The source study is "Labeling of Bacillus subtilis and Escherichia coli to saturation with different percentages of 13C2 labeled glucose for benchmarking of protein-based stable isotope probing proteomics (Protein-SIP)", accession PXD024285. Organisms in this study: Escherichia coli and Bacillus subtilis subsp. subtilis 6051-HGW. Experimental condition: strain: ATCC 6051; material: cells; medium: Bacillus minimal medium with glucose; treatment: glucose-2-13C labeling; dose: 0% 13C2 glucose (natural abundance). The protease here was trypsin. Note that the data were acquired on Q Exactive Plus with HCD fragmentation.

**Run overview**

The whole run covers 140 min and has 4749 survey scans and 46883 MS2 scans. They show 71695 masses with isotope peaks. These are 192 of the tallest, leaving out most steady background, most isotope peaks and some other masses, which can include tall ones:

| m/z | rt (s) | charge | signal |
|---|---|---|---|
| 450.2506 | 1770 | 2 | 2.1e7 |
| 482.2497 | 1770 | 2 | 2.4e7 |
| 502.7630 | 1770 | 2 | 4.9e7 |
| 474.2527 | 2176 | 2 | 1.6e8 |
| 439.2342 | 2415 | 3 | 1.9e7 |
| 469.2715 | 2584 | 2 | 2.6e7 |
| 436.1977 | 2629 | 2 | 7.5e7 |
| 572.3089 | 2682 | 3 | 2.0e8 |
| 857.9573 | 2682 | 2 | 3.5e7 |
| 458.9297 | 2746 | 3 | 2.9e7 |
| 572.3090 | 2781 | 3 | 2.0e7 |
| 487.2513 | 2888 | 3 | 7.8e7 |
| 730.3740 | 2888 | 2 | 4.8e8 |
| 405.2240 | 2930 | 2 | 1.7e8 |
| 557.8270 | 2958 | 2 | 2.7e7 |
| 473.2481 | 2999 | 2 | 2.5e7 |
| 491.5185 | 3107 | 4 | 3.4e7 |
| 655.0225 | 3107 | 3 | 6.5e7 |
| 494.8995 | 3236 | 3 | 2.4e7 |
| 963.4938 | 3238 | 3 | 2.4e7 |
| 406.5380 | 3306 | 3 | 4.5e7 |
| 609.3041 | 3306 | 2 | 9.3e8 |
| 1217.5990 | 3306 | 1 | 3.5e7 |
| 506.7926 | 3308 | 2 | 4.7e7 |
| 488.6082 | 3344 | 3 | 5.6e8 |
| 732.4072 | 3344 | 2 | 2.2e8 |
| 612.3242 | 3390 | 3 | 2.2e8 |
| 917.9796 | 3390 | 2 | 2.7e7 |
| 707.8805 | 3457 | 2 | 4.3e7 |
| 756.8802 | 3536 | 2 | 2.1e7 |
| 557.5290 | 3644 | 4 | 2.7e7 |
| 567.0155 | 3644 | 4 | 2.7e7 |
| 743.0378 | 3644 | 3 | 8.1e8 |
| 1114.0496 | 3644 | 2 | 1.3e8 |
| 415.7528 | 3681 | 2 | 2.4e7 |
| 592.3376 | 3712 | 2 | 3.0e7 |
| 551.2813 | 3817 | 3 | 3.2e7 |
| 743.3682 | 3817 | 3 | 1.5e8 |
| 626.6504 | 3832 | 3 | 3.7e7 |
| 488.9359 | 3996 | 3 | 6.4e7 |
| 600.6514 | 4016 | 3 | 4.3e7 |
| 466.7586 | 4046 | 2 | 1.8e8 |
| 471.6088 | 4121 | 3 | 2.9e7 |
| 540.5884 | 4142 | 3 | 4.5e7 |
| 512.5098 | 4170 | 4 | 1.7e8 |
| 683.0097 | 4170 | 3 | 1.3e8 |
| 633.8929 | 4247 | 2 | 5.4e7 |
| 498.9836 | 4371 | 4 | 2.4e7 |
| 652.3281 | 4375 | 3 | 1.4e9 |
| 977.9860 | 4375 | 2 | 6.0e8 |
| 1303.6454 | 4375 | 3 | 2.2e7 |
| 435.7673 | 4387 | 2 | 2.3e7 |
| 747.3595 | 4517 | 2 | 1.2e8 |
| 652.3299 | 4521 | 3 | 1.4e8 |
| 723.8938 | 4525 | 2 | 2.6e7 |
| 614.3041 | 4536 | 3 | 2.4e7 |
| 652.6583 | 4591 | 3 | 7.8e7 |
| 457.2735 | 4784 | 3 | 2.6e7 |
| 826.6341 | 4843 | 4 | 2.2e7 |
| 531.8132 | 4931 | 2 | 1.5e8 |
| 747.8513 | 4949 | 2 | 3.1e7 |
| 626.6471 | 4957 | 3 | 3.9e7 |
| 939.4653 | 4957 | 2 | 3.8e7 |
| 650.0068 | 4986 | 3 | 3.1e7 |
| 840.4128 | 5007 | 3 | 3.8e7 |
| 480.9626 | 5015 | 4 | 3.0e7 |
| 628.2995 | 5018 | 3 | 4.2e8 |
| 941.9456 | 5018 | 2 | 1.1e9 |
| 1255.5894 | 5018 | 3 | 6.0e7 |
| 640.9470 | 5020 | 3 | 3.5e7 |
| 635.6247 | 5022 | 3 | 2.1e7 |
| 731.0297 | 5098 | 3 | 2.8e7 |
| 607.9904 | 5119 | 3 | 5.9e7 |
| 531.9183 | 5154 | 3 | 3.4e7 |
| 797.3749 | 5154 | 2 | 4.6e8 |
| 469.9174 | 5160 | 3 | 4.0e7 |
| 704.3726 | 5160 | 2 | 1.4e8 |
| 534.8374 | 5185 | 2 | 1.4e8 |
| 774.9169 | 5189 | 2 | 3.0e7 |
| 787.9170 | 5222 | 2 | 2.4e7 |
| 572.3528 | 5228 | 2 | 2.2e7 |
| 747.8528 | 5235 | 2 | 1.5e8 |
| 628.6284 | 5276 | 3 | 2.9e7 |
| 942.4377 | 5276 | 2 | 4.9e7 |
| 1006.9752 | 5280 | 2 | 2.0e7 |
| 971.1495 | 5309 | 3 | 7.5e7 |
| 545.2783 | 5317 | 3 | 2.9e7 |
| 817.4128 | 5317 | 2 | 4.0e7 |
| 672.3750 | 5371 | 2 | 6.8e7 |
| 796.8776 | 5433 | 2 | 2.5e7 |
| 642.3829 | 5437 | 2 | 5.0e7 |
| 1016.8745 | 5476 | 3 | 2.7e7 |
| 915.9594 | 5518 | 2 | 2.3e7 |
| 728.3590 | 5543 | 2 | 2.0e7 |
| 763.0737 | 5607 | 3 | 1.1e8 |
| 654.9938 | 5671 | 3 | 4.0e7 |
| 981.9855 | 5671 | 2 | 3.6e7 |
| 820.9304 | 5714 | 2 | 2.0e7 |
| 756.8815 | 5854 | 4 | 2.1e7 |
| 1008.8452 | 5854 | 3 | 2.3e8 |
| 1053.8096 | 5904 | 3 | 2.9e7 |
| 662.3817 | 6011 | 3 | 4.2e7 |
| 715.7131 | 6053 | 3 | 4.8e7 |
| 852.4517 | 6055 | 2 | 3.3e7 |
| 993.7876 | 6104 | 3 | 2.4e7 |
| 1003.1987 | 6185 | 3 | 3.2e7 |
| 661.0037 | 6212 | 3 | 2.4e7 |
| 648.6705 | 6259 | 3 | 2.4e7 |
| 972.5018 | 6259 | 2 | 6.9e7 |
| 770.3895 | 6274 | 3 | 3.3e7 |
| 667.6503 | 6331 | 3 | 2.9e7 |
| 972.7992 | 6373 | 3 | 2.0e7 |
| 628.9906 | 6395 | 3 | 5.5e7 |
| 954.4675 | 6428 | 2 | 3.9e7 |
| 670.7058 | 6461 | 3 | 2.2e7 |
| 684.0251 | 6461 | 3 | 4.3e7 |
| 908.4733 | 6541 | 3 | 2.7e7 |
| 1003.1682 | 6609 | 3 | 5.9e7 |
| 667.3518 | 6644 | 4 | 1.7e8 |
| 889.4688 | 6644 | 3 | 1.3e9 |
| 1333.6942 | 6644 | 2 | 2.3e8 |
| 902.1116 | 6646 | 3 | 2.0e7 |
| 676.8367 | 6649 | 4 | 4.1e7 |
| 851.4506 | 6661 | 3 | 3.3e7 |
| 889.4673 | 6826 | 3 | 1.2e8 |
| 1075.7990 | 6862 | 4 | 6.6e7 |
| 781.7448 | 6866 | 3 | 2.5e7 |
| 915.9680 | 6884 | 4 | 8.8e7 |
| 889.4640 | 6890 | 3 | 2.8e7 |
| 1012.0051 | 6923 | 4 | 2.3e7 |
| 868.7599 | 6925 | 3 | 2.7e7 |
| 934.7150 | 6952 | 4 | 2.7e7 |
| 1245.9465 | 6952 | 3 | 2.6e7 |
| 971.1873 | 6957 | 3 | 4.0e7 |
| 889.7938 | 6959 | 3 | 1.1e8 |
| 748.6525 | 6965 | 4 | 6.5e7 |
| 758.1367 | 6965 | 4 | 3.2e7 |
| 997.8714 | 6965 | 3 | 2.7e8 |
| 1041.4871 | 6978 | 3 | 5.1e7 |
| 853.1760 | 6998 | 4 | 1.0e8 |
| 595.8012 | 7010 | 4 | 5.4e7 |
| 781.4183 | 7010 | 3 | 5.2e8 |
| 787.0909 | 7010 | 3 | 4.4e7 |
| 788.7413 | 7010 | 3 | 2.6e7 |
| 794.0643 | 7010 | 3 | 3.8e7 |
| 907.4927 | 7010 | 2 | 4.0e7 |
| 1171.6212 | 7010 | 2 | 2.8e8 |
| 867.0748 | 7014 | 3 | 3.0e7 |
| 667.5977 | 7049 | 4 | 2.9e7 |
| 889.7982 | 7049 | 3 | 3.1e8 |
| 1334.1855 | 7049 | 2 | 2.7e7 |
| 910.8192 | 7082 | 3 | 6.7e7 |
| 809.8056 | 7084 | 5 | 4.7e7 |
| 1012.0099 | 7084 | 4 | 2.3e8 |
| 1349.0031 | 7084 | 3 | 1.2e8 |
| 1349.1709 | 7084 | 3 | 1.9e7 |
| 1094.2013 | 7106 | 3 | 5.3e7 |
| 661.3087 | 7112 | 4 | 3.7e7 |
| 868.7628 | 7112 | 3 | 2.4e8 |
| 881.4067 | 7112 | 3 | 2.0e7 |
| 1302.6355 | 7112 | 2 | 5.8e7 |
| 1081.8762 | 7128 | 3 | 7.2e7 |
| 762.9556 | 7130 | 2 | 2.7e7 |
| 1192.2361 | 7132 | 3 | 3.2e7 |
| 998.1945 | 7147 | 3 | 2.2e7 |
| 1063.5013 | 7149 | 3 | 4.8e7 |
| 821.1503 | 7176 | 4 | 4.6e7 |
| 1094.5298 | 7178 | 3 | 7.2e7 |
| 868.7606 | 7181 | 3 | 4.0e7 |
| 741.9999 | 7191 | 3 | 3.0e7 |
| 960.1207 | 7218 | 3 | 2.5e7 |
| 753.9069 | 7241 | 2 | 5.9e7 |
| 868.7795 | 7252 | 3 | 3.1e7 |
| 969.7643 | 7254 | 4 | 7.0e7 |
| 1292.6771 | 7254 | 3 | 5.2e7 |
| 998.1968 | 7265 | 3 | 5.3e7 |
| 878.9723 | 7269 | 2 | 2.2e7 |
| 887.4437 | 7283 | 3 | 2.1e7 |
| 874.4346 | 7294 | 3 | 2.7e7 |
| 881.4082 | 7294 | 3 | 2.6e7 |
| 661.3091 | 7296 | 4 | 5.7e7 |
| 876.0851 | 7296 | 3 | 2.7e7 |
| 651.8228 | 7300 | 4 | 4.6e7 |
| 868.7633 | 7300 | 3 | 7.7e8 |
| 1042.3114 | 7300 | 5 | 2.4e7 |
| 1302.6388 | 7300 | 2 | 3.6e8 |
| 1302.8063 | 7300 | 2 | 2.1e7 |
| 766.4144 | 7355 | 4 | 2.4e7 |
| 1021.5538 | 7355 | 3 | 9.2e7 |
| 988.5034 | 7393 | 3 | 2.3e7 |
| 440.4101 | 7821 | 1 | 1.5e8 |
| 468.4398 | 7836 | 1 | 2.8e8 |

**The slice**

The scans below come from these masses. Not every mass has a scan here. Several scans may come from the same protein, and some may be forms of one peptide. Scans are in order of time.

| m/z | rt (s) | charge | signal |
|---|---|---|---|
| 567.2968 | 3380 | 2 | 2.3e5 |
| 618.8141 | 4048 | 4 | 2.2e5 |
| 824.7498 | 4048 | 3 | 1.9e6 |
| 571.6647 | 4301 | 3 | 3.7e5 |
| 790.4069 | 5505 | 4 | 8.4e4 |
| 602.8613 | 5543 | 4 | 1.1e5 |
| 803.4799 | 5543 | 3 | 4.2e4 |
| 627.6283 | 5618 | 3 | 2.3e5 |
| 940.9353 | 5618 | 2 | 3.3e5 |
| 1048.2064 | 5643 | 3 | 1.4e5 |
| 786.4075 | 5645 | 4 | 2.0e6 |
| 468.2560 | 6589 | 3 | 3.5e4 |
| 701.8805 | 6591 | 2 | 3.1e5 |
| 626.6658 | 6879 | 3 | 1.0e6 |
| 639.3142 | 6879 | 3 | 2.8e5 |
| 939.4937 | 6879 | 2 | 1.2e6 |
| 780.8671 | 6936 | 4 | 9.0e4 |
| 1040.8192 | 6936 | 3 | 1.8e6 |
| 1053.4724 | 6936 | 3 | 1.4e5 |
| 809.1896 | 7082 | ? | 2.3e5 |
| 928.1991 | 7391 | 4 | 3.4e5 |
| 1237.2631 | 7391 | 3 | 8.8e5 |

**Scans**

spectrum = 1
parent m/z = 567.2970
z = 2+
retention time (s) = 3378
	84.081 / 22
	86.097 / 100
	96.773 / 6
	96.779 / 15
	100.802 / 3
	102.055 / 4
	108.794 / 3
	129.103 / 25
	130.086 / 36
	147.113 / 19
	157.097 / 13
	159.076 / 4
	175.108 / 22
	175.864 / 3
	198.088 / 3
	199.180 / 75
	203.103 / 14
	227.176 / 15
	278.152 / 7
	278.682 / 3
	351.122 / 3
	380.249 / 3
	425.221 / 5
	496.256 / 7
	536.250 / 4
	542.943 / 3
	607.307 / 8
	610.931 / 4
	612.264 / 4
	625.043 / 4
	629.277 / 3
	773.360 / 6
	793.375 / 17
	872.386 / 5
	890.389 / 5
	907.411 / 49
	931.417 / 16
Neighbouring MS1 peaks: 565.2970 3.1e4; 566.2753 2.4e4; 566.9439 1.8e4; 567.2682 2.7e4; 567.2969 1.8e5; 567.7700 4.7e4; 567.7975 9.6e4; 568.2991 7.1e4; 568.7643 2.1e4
ID: LLNGEETVMK (prob. 99%)
From: Aconitate hydratase A (citB, P09339)
Peaks accounted for: immonium L/I 86.097, a2 199.180, y8 907.411, y1-NH3 130.086, y1-H2O 129.103, immonium K-NH3 84.081, y1 147.113, y7 793.375, b2 227.176, y5 607.307, y2 278.152, y8-NH3 890.389, immonium E 102.055

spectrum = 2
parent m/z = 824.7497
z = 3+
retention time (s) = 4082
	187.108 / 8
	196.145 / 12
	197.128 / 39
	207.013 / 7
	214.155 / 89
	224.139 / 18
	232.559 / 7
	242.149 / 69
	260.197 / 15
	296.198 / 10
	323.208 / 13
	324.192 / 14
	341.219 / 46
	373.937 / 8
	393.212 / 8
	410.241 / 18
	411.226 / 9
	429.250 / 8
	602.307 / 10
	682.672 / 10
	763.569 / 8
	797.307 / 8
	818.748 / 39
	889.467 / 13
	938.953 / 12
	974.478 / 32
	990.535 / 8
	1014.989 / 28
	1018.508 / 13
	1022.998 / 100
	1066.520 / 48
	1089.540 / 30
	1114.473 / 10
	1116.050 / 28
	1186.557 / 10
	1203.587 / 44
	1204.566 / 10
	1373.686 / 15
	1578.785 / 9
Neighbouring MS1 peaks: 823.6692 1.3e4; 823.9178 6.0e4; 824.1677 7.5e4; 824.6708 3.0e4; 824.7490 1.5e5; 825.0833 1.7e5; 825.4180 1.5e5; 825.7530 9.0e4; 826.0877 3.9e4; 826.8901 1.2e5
ID: QLVSPAGNQGFGLNAEEENKEIK (prob. 99%)
From: Aconitate hydratase A (citB, P09339)
Peaks accounted for: y19²⁺ 1022.998, a2 214.155, b2 242.149, y20²⁺ 1066.520, b3 341.219, y10 1203.587, precursor-H2O³⁺ 818.748, y18²⁺ 974.478, y9 1089.540, y21²⁺ 1116.050, b4-H2O 410.241, b2-H2O 224.139, y2 260.197, y12 1373.686, b3-NH3 324.192, y7 889.467, b3-H2O 323.208, y8 1018.508, y17²⁺ 938.953, y10-NH3 1186.557, y10²⁺ 602.307, b4-NH3 411.226, VS internal 187.108

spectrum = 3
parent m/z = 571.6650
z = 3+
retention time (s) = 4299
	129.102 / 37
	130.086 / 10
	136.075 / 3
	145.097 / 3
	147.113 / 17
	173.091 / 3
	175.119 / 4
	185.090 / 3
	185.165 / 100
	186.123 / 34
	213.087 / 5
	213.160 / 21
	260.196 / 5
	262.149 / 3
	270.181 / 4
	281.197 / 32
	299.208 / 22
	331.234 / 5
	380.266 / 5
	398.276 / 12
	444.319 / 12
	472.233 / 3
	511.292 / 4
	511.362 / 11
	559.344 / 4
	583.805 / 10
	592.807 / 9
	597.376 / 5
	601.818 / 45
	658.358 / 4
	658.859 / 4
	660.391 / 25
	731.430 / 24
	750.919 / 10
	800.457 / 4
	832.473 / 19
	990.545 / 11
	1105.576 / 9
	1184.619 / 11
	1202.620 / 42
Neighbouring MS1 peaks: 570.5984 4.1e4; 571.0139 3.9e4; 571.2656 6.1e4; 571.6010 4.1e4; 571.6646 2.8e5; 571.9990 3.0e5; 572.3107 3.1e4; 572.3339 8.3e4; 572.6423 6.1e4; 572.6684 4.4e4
ID: LVGKLPN(deam)GTTATDLALK (prob. 99%)
From: Aconitate hydratase A (citB, P09339)
Peaks accounted for: a2 185.165, y12²⁺ 601.818, y12 1202.620, y1-H2O 129.102, GK internal 186.123, y6 660.391, y7 731.430, GKL internal 299.208, b2 213.160, y8 832.473, y1 147.113, y4 444.319, b4 398.276, b5 511.362, y10 990.545, y12-H2O 1184.619, y1-NH3 130.086, y15²⁺ 750.919, y11 1105.576, y12-H2O²⁺ 592.807, b4-H2O 380.266, y3 331.234, PN(deam) internal 213.087, y2 260.196, b3 270.181, y16²⁺ 800.457, y13²⁺ isotope 658.859, y5 559.344, y13²⁺ 658.358, TA-CO internal 145.097, PN(deam)-CO internal 185.090, TA internal 173.091

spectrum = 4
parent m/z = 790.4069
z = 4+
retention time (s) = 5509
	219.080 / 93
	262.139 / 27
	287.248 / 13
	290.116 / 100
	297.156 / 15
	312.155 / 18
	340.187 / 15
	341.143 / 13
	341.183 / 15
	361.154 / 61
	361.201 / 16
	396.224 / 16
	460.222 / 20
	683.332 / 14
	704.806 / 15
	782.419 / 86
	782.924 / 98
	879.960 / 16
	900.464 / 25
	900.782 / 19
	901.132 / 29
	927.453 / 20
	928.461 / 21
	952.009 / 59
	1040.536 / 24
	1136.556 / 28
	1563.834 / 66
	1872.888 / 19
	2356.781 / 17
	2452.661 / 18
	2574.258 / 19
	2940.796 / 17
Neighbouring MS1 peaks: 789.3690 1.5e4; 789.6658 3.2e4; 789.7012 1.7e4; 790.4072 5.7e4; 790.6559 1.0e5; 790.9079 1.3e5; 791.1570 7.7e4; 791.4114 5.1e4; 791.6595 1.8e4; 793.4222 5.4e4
ID: AM(ox)AAVGGDPDKINPEIPVDLVIDHSVQVDK (prob. 90%)
From: Aconitate hydratase A (citB, P09339)
Peaks accounted for: b3 290.116, y14²⁺ isotope 782.924, b2 219.080, y14²⁺ 782.419, y14 1563.834, b4 361.154, y17²⁺ 952.009, y2 262.139, y25³⁺ 900.464, y9 1040.536, y8 isotope 928.461, y8 927.453, b5 460.222, PVD internal 312.155, b5-CH4SO 396.224, b4-CH4SO 297.156, PDK internal 341.183, PEI internal 340.187, NPE internal 341.143

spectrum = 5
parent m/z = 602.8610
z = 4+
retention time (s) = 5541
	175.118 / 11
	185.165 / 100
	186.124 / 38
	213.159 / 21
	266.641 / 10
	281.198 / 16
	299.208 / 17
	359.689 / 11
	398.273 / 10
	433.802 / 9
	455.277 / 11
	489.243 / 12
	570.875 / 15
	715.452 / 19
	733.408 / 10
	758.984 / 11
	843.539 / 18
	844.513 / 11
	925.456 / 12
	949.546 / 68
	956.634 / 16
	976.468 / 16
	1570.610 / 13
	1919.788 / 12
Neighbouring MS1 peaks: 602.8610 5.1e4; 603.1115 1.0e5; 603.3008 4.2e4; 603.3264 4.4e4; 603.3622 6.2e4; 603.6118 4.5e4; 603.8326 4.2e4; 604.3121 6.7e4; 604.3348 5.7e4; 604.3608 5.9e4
Compared with scan 3, this peptide measures about 695.44 Da heavier. The peaks in common include that scan's b2 and b4. Shifted by that mass, divided by the ion's charge: scan 3's y12²⁺ to 949.546 (y18²⁺ here).
ID: LVGKLPNGTTATDLALKVTQVLR (prob. 90%)
From: Aconitate hydratase A (citB, P09339)
Peaks accounted for: a2 185.165, y18²⁺ 949.546, GK internal 186.124, b2 213.159, y6 715.452, y7 843.539, GKL internal 299.208, y8 956.634, y10²⁺ 570.875, y1 175.118, b4 398.273

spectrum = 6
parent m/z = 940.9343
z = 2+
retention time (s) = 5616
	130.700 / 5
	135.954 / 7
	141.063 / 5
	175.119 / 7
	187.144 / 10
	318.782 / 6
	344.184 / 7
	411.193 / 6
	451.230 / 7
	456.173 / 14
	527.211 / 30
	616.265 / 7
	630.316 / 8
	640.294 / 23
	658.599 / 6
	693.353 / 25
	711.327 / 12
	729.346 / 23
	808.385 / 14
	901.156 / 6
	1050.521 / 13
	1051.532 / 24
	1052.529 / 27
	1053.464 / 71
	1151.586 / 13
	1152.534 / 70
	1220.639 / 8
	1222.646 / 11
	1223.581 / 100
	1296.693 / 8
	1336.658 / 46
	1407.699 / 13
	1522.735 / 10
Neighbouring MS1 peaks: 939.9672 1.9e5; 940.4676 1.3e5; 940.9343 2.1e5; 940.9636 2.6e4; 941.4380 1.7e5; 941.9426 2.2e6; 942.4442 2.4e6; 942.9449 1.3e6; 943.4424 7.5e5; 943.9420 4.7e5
ID: AGTEDALAVNMDLEFER (prob. 99%)
From: Aconitate hydratase A (citB, P09339)
Peaks accounted for: y10 1223.581, y8 1053.464, y9 1152.534, y11 1336.658, b6-H2O 527.211, y5 693.353, b7-H2O 640.294, b8 729.346, b5-H2O 456.173, y6 808.385, y12 1407.699, b8-H2O 711.327, y13 1522.735, y3 451.230, y1 175.119

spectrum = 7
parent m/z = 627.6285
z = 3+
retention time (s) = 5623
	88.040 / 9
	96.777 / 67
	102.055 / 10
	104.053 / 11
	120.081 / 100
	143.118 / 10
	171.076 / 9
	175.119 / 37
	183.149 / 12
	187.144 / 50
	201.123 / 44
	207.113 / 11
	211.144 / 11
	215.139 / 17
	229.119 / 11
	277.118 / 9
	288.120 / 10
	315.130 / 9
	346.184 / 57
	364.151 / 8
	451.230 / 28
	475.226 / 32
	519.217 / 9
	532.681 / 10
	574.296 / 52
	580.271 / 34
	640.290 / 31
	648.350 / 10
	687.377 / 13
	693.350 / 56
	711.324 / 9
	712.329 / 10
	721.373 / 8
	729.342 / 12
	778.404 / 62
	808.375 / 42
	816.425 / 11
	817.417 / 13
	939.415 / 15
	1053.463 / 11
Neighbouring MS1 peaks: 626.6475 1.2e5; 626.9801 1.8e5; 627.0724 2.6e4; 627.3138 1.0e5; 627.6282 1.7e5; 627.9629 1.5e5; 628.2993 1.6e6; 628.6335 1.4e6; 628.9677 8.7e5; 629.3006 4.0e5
The same neutral mass as scan 6, in a different charge state and at about the same time. Recurring here: that scan's b8, y1, y3, y5, y6 and y8.
ID: AGTEDALAVNMDLEFER (prob. 99%)
From: Aconitate hydratase A (citB, P09339)
Peaks accounted for: immonium F 120.081, y5 693.350, y6 808.375, y1 175.119, y4 580.271, b7-H2O 640.290, y3 451.230, y7 939.415, b8 729.342, y8 1053.463, immonium M 104.053, GTE internal 288.120, immonium E 102.055, b8-H2O 711.324, immonium D 88.040
Probable co-eluting peptide: TLEEGQAVSFEIVEGNR, charge 3, m/z 626.65; its peaks: b2 215.139, y3 346.184, y4 475.226, y5 574.296, y6 687.377

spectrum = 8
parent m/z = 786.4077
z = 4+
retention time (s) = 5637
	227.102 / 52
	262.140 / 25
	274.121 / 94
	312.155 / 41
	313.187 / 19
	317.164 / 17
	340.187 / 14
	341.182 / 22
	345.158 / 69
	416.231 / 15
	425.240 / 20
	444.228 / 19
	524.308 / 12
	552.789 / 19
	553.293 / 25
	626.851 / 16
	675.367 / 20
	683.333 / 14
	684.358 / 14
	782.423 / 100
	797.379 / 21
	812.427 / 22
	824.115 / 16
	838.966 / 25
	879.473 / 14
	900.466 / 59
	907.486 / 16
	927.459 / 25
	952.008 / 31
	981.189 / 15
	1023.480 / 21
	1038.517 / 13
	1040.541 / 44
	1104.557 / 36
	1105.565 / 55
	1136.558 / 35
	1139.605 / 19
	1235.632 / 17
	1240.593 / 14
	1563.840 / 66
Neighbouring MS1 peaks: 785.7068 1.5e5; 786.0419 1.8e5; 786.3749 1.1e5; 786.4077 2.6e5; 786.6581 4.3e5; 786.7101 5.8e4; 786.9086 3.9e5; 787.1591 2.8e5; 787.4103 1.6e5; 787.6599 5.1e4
Compared with scan 4, this peptide measures about 16.00 Da lighter. Recurring here: scan 4's y2, y8, y9, y14, y14²⁺, y17²⁺ and y25³⁺. Moved by the same mass: scan 4's b3 to 274.121, b4 to 345.158, b5 to 444.228.
ID: AMAAVGGDPDKINPEIPVDLVIDHSVQVDK (prob. 99%)
From: Aconitate hydratase A (citB, P09339)
Peaks accounted for: y14²⁺ 782.423, b3 274.121, b4 345.158, y14 1563.840, y25³⁺ 900.466, PE internal 227.102, y9 1040.541, PVD internal 312.155, y17²⁺ 952.008, y8 927.459, y2 262.140, y15²⁺ 838.966, PDK internal 341.182, y7 812.427, y6 675.367, IPVD internal 425.240, b5 444.228, y10 1139.605, a4 317.164, y11²⁺ 626.851, y22³⁺ 824.115, a5 416.231, PEI internal 340.187, b13 1240.593, y12²⁺ 684.358, PVDLV internal 524.308

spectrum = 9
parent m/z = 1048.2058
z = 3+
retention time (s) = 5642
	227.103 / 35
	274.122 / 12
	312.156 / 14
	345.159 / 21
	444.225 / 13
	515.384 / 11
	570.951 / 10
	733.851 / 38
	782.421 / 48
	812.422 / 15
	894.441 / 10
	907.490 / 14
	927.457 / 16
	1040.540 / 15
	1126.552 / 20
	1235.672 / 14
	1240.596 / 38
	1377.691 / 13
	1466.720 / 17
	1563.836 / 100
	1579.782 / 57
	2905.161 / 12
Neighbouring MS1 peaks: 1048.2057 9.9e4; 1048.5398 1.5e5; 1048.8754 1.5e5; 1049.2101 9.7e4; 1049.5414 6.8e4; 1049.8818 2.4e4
Same neutral mass as scan 8, in a different charge state and at about the same time. The peaks in common include that scan's b4, b5, b13, y7, y8, y9, y14 and y14²⁺.
ID: AMAAVGGDPDKINPEIPVDLVIDHSVQVDK (prob. 90%)
From: Aconitate hydratase A (citB, P09339)
Peaks accounted for: y14 1563.836, b16 1579.782, y14²⁺ 782.421, b13 1240.596, b15²⁺ 733.851, PE internal 227.103, b4 345.159, b12 1126.552, y8 927.457, y9 1040.540, y7 812.422, PVD internal 312.156, y22²⁺ 1235.672, b5 444.225, b3 274.122

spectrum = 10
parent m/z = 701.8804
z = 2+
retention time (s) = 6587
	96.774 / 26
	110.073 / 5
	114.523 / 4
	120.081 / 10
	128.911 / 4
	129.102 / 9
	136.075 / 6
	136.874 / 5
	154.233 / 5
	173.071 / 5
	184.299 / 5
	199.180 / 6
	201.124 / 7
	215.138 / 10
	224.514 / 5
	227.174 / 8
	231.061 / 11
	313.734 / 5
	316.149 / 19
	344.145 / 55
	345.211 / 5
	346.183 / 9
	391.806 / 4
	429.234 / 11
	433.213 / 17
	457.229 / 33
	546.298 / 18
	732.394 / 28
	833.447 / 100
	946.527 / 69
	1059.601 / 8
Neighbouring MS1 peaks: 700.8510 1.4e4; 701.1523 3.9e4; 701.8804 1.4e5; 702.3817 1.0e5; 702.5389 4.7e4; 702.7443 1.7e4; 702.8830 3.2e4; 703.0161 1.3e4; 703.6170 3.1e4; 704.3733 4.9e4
ID: N(deam)DLLITSVLSGNR (prob. 98%)
From: Aconitate hydratase A (citB, P09339)
Peaks accounted for: y8 833.447, y9 946.527, b3 344.145, b4 457.229, y7 732.394, a3 316.149, y5 546.298, y4 433.213, b2 231.061, a4 429.234, IT internal 215.138, y3 346.183, y10 1059.601, LL internal 227.174, LS internal 201.124, LL-CO internal 199.180

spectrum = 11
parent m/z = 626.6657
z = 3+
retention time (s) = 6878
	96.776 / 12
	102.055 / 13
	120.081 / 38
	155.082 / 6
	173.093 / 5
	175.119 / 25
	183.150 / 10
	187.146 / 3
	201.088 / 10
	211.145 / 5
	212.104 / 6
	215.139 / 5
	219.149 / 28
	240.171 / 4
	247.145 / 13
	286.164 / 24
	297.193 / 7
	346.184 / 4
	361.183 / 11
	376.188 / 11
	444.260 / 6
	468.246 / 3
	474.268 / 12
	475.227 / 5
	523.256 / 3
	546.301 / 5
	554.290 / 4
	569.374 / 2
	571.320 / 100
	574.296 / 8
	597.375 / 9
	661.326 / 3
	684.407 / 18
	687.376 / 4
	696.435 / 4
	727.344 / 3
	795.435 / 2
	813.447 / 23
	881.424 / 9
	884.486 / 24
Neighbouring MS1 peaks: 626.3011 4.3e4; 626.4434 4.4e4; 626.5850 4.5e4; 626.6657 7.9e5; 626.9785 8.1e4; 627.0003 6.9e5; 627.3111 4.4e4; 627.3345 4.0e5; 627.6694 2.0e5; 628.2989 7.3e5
ID: FVEFFGPGIAELPLADR (prob. 99%)
From: Aconitate hydratase A (citB, P09339)
Peaks accounted for: y5 571.320, immonium F 120.081, a2 219.149, y1 175.119, y8 884.486, y5²⁺ 286.164, y7 813.447, y6 684.407, b2 247.145, immonium E 102.055, y4 474.268, y3 361.183, b3 376.188, AE internal 201.088, LP-CO internal 183.150, b8 881.424, GP internal 155.082, GPG internal 212.104, AE-CO internal 173.093, LP internal 211.145, y5-NH3 554.290, b4 523.256, b6 727.344, PGIAE internal 468.246, y7-H2O 795.435

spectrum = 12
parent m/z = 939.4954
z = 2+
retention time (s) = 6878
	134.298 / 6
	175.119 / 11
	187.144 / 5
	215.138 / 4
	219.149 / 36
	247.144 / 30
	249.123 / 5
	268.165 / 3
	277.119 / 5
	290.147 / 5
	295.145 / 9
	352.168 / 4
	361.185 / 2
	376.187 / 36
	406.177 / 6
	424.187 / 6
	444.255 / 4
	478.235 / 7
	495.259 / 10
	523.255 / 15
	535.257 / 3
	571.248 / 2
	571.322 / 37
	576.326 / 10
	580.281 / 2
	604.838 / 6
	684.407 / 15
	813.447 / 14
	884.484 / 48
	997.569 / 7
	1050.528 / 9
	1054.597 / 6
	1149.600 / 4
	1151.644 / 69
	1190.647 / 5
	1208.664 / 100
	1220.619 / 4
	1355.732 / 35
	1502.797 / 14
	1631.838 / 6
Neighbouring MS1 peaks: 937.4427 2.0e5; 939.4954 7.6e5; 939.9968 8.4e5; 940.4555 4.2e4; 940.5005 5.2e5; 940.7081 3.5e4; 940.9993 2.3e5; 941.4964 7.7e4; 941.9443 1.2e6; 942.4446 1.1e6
The same neutral mass as scan 11, in a different charge state and at about the same time. Recurring here: scan 11's b3, b4, y1, y3, y5, y6, y7 and y8.
ID: FVEFFGPGIAELPLADR (prob. 99%)
From: Aconitate hydratase A (citB, P09339)
Peaks accounted for: y12 1208.664, y11 1151.644, y8 884.484, y5 571.322, b3 376.187, a2 219.149, y13 1355.732, b2 247.144, b4 523.255, y6 684.407, y14 1502.797, y7 813.447, y1 175.119, a4 495.259, y11²⁺ 576.326, FF internal 295.145, y9 997.569, EFF internal 424.187, y12²⁺ 604.838, y10 1054.597, EFF-H2O internal 406.177, y15 1631.838, EF internal 277.119, y12-H2O 1190.647, y2 290.147, EF-CO internal 249.123, FFG internal 352.168, PGI internal 268.165, y3 361.185

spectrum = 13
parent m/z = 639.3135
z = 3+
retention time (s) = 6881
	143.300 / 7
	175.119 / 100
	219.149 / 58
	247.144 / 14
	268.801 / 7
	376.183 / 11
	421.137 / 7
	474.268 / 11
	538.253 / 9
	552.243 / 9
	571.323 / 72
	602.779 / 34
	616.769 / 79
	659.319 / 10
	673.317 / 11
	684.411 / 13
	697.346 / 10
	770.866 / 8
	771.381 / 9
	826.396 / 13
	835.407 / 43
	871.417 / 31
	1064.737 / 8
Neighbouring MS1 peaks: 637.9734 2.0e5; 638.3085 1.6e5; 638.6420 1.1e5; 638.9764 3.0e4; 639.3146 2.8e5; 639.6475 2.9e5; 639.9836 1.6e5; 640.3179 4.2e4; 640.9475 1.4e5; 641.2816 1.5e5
ID: FVEFFGPGIAELPLADR plus a calcium ion in place of two protons (+37.947 Da), site not determined (prob. 40%)
From: Aconitate hydratase A (citB, P09339), if the peptide is right
Peaks accounted for: y1 175.119, y5 571.323, a2 219.149, y15²⁺ 835.407, b2 247.144, y6 684.411, y15-H2O²⁺ 826.396, b3 376.183, y4 474.268, y13²⁺ 697.346, y10-NH3²⁺ 538.253, y14²⁺ 770.866

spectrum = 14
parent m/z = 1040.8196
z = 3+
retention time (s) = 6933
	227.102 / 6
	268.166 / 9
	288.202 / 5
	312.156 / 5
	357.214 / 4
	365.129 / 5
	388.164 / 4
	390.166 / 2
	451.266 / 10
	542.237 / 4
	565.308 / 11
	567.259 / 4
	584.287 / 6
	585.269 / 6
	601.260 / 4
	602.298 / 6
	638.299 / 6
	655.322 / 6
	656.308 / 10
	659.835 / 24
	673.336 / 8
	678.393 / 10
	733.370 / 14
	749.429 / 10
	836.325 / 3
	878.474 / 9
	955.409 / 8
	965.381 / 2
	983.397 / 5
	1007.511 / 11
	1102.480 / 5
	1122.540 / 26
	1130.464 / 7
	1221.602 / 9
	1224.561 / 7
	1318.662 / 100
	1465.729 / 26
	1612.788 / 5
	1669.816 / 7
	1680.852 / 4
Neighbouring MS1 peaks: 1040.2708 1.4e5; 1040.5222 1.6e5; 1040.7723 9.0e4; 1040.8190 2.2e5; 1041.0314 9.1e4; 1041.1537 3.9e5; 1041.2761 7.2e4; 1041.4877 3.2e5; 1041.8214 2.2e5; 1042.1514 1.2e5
ID: ATIANMAPEYGATC(cam)GFFPVDEEALNYLR (prob. 99%)
From: Aconitate hydratase A (citB, P09339)
Peaks accounted for: y11 1318.662, y12 1465.729, y9 1122.540, y11²⁺ 659.835, y12²⁺ 733.370, y4 565.308, y8 1007.511, b7-NH3 656.308, y6 749.429, y5 678.393, y3 451.266, y10 1221.602, y7 878.474, b3-H2O 268.166, b7 673.336, y14 1669.816, y21²⁺ 1224.561, b6-NH3 585.269, PE internal 227.102, b6-H2O 584.287, b6 602.298, b7-H2O 655.322, PVD internal 312.156, b11-NH3 1102.480, y2 288.202, y13 1612.788, C(cam)GF internal 365.129, ANMA internal 388.164, b4 357.214, PEY internal 390.166

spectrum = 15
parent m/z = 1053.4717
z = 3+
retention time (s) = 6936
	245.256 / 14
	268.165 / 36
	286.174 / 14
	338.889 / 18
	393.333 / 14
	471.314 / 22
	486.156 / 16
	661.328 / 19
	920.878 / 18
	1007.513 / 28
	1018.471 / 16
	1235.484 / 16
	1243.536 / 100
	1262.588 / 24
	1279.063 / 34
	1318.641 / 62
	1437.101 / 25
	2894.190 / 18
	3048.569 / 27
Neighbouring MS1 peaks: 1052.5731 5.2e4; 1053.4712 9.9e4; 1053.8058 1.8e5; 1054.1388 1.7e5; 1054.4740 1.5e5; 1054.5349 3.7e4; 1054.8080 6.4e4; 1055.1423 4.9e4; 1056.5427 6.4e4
ID: ATIANMAPEYGATC(cam)GFFPVDEEALNYLR plus a potassium ion in place of a proton (+37.956 Da), site not determined (prob. 40%)
From: Aconitate hydratase A (citB, P09339), if the peptide is right
Peaks accounted for: y21²⁺ 1243.536, y11 1318.641, b3-H2O 268.165, y22²⁺ 1279.063, y8 1007.513, y25²⁺ 1437.101, b3 286.174

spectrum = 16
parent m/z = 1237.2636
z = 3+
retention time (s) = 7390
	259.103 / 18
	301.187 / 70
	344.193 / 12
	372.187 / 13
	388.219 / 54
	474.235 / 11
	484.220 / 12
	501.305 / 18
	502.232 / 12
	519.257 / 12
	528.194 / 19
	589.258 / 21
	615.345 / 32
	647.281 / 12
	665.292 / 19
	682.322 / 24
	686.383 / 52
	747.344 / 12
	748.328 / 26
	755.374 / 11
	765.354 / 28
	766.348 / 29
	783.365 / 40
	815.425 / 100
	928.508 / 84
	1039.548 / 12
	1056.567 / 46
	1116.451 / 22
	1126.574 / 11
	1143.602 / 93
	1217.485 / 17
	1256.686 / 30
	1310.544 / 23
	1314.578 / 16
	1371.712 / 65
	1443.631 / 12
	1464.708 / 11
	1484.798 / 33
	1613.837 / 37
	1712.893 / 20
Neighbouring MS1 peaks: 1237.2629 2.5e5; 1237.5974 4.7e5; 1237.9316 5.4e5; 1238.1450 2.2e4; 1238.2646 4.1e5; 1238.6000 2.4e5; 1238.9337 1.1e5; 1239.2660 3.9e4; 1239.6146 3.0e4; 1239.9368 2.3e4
ID: SNGLFYTPDAEDPQFTDVVEIDLSQIEANLSGPK (prob. 99%)
From: Aconitate hydratase A (citB, P09339)
Peaks accounted for: y8 815.425, y11 1143.602, y9 928.508, y3 301.187, y13 1371.712, y4 388.219, y7 686.383, y10 1056.567, b7 783.365, y15 1613.837, y14 1484.798, y6 615.345, y12 1256.686, b7-NH3 766.348, b7-H2O 765.354, b6 682.322, b12 1310.544, PQFTD internal 589.258, y16 1712.893, PDAED internal 528.194, b6-NH3 665.292, y5 501.305, b3 259.103, b4 372.187, b5 519.257, y10-NH3 1039.548, b5-NH3 502.232, a4 344.193, a7 755.374, PQFT internal 474.235, y11-NH3 1126.574

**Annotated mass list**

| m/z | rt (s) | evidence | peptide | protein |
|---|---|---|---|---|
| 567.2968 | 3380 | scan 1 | LLNGEETVMK | citB |
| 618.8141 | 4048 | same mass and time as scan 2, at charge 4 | QLVSPAGNQGFGLNAEEENKEIK | citB |
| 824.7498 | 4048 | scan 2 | QLVSPAGNQGFGLNAEEENKEIK | citB |
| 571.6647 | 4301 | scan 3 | LVGKLPN(deam)GTTATDLALK | citB |
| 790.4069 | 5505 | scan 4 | AM(ox)AAVGGDPDKINPEIPVDLVIDHSVQVDK | citB |
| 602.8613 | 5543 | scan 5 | LVGKLPNGTTATDLALKVTQVLR | citB |
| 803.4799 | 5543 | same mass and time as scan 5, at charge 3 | LVGKLPNGTTATDLALKVTQVLR | citB |
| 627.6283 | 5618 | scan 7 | AGTEDALAVNMDLEFER | citB |
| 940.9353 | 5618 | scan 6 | AGTEDALAVNMDLEFER | citB |
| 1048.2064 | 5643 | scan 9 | AMAAVGGDPDKINPEIPVDLVIDHSVQVDK | citB |
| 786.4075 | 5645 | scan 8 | AMAAVGGDPDKINPEIPVDLVIDHSVQVDK | citB |
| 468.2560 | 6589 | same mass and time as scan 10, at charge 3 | N(deam)DLLITSVLSGNR | citB |
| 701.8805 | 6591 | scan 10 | N(deam)DLLITSVLSGNR | citB |
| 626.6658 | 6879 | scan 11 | FVEFFGPGIAELPLADR | citB |
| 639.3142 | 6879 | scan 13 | FVEFFGPGIAELPLADR, carrying a calcium ion in place of two protons (+37.947 Da) at an undetermined site (only a guess) | citB, if the peptide is right |
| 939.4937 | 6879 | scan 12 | FVEFFGPGIAELPLADR | citB |
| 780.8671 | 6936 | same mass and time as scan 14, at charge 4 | ATIANMAPEYGATC(cam)GFFPVDEEALNYLR | citB |
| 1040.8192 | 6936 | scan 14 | ATIANMAPEYGATC(cam)GFFPVDEEALNYLR | citB |
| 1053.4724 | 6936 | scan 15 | ATIANMAPEYGATC(cam)GFFPVDEEALNYLR + a potassium ion in place of a proton (+37.956 Da) (site open) (only a guess) | citB, if the peptide is right |
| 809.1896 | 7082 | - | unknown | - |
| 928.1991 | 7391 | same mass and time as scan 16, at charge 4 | SNGLFYTPDAEDPQFTDVVEIDLSQIEANLSGPK | citB |
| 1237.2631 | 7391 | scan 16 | SNGLFYTPDAEDPQFTDVVEIDLSQIEANLSGPK | citB |

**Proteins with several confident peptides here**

- Scans 1, 2, 3, 4, 5, 6, 7, 8, 9, 10, 11, 12, 14 and 16: 10 peptides of Aconitate hydratase A (citB, P09339). These scans cover residues 113-159, 261-283, 291-335, 353-386, 404-426, 429-438 and 537-549 of its 909 residues. Scans 13 and 15 may belong here too.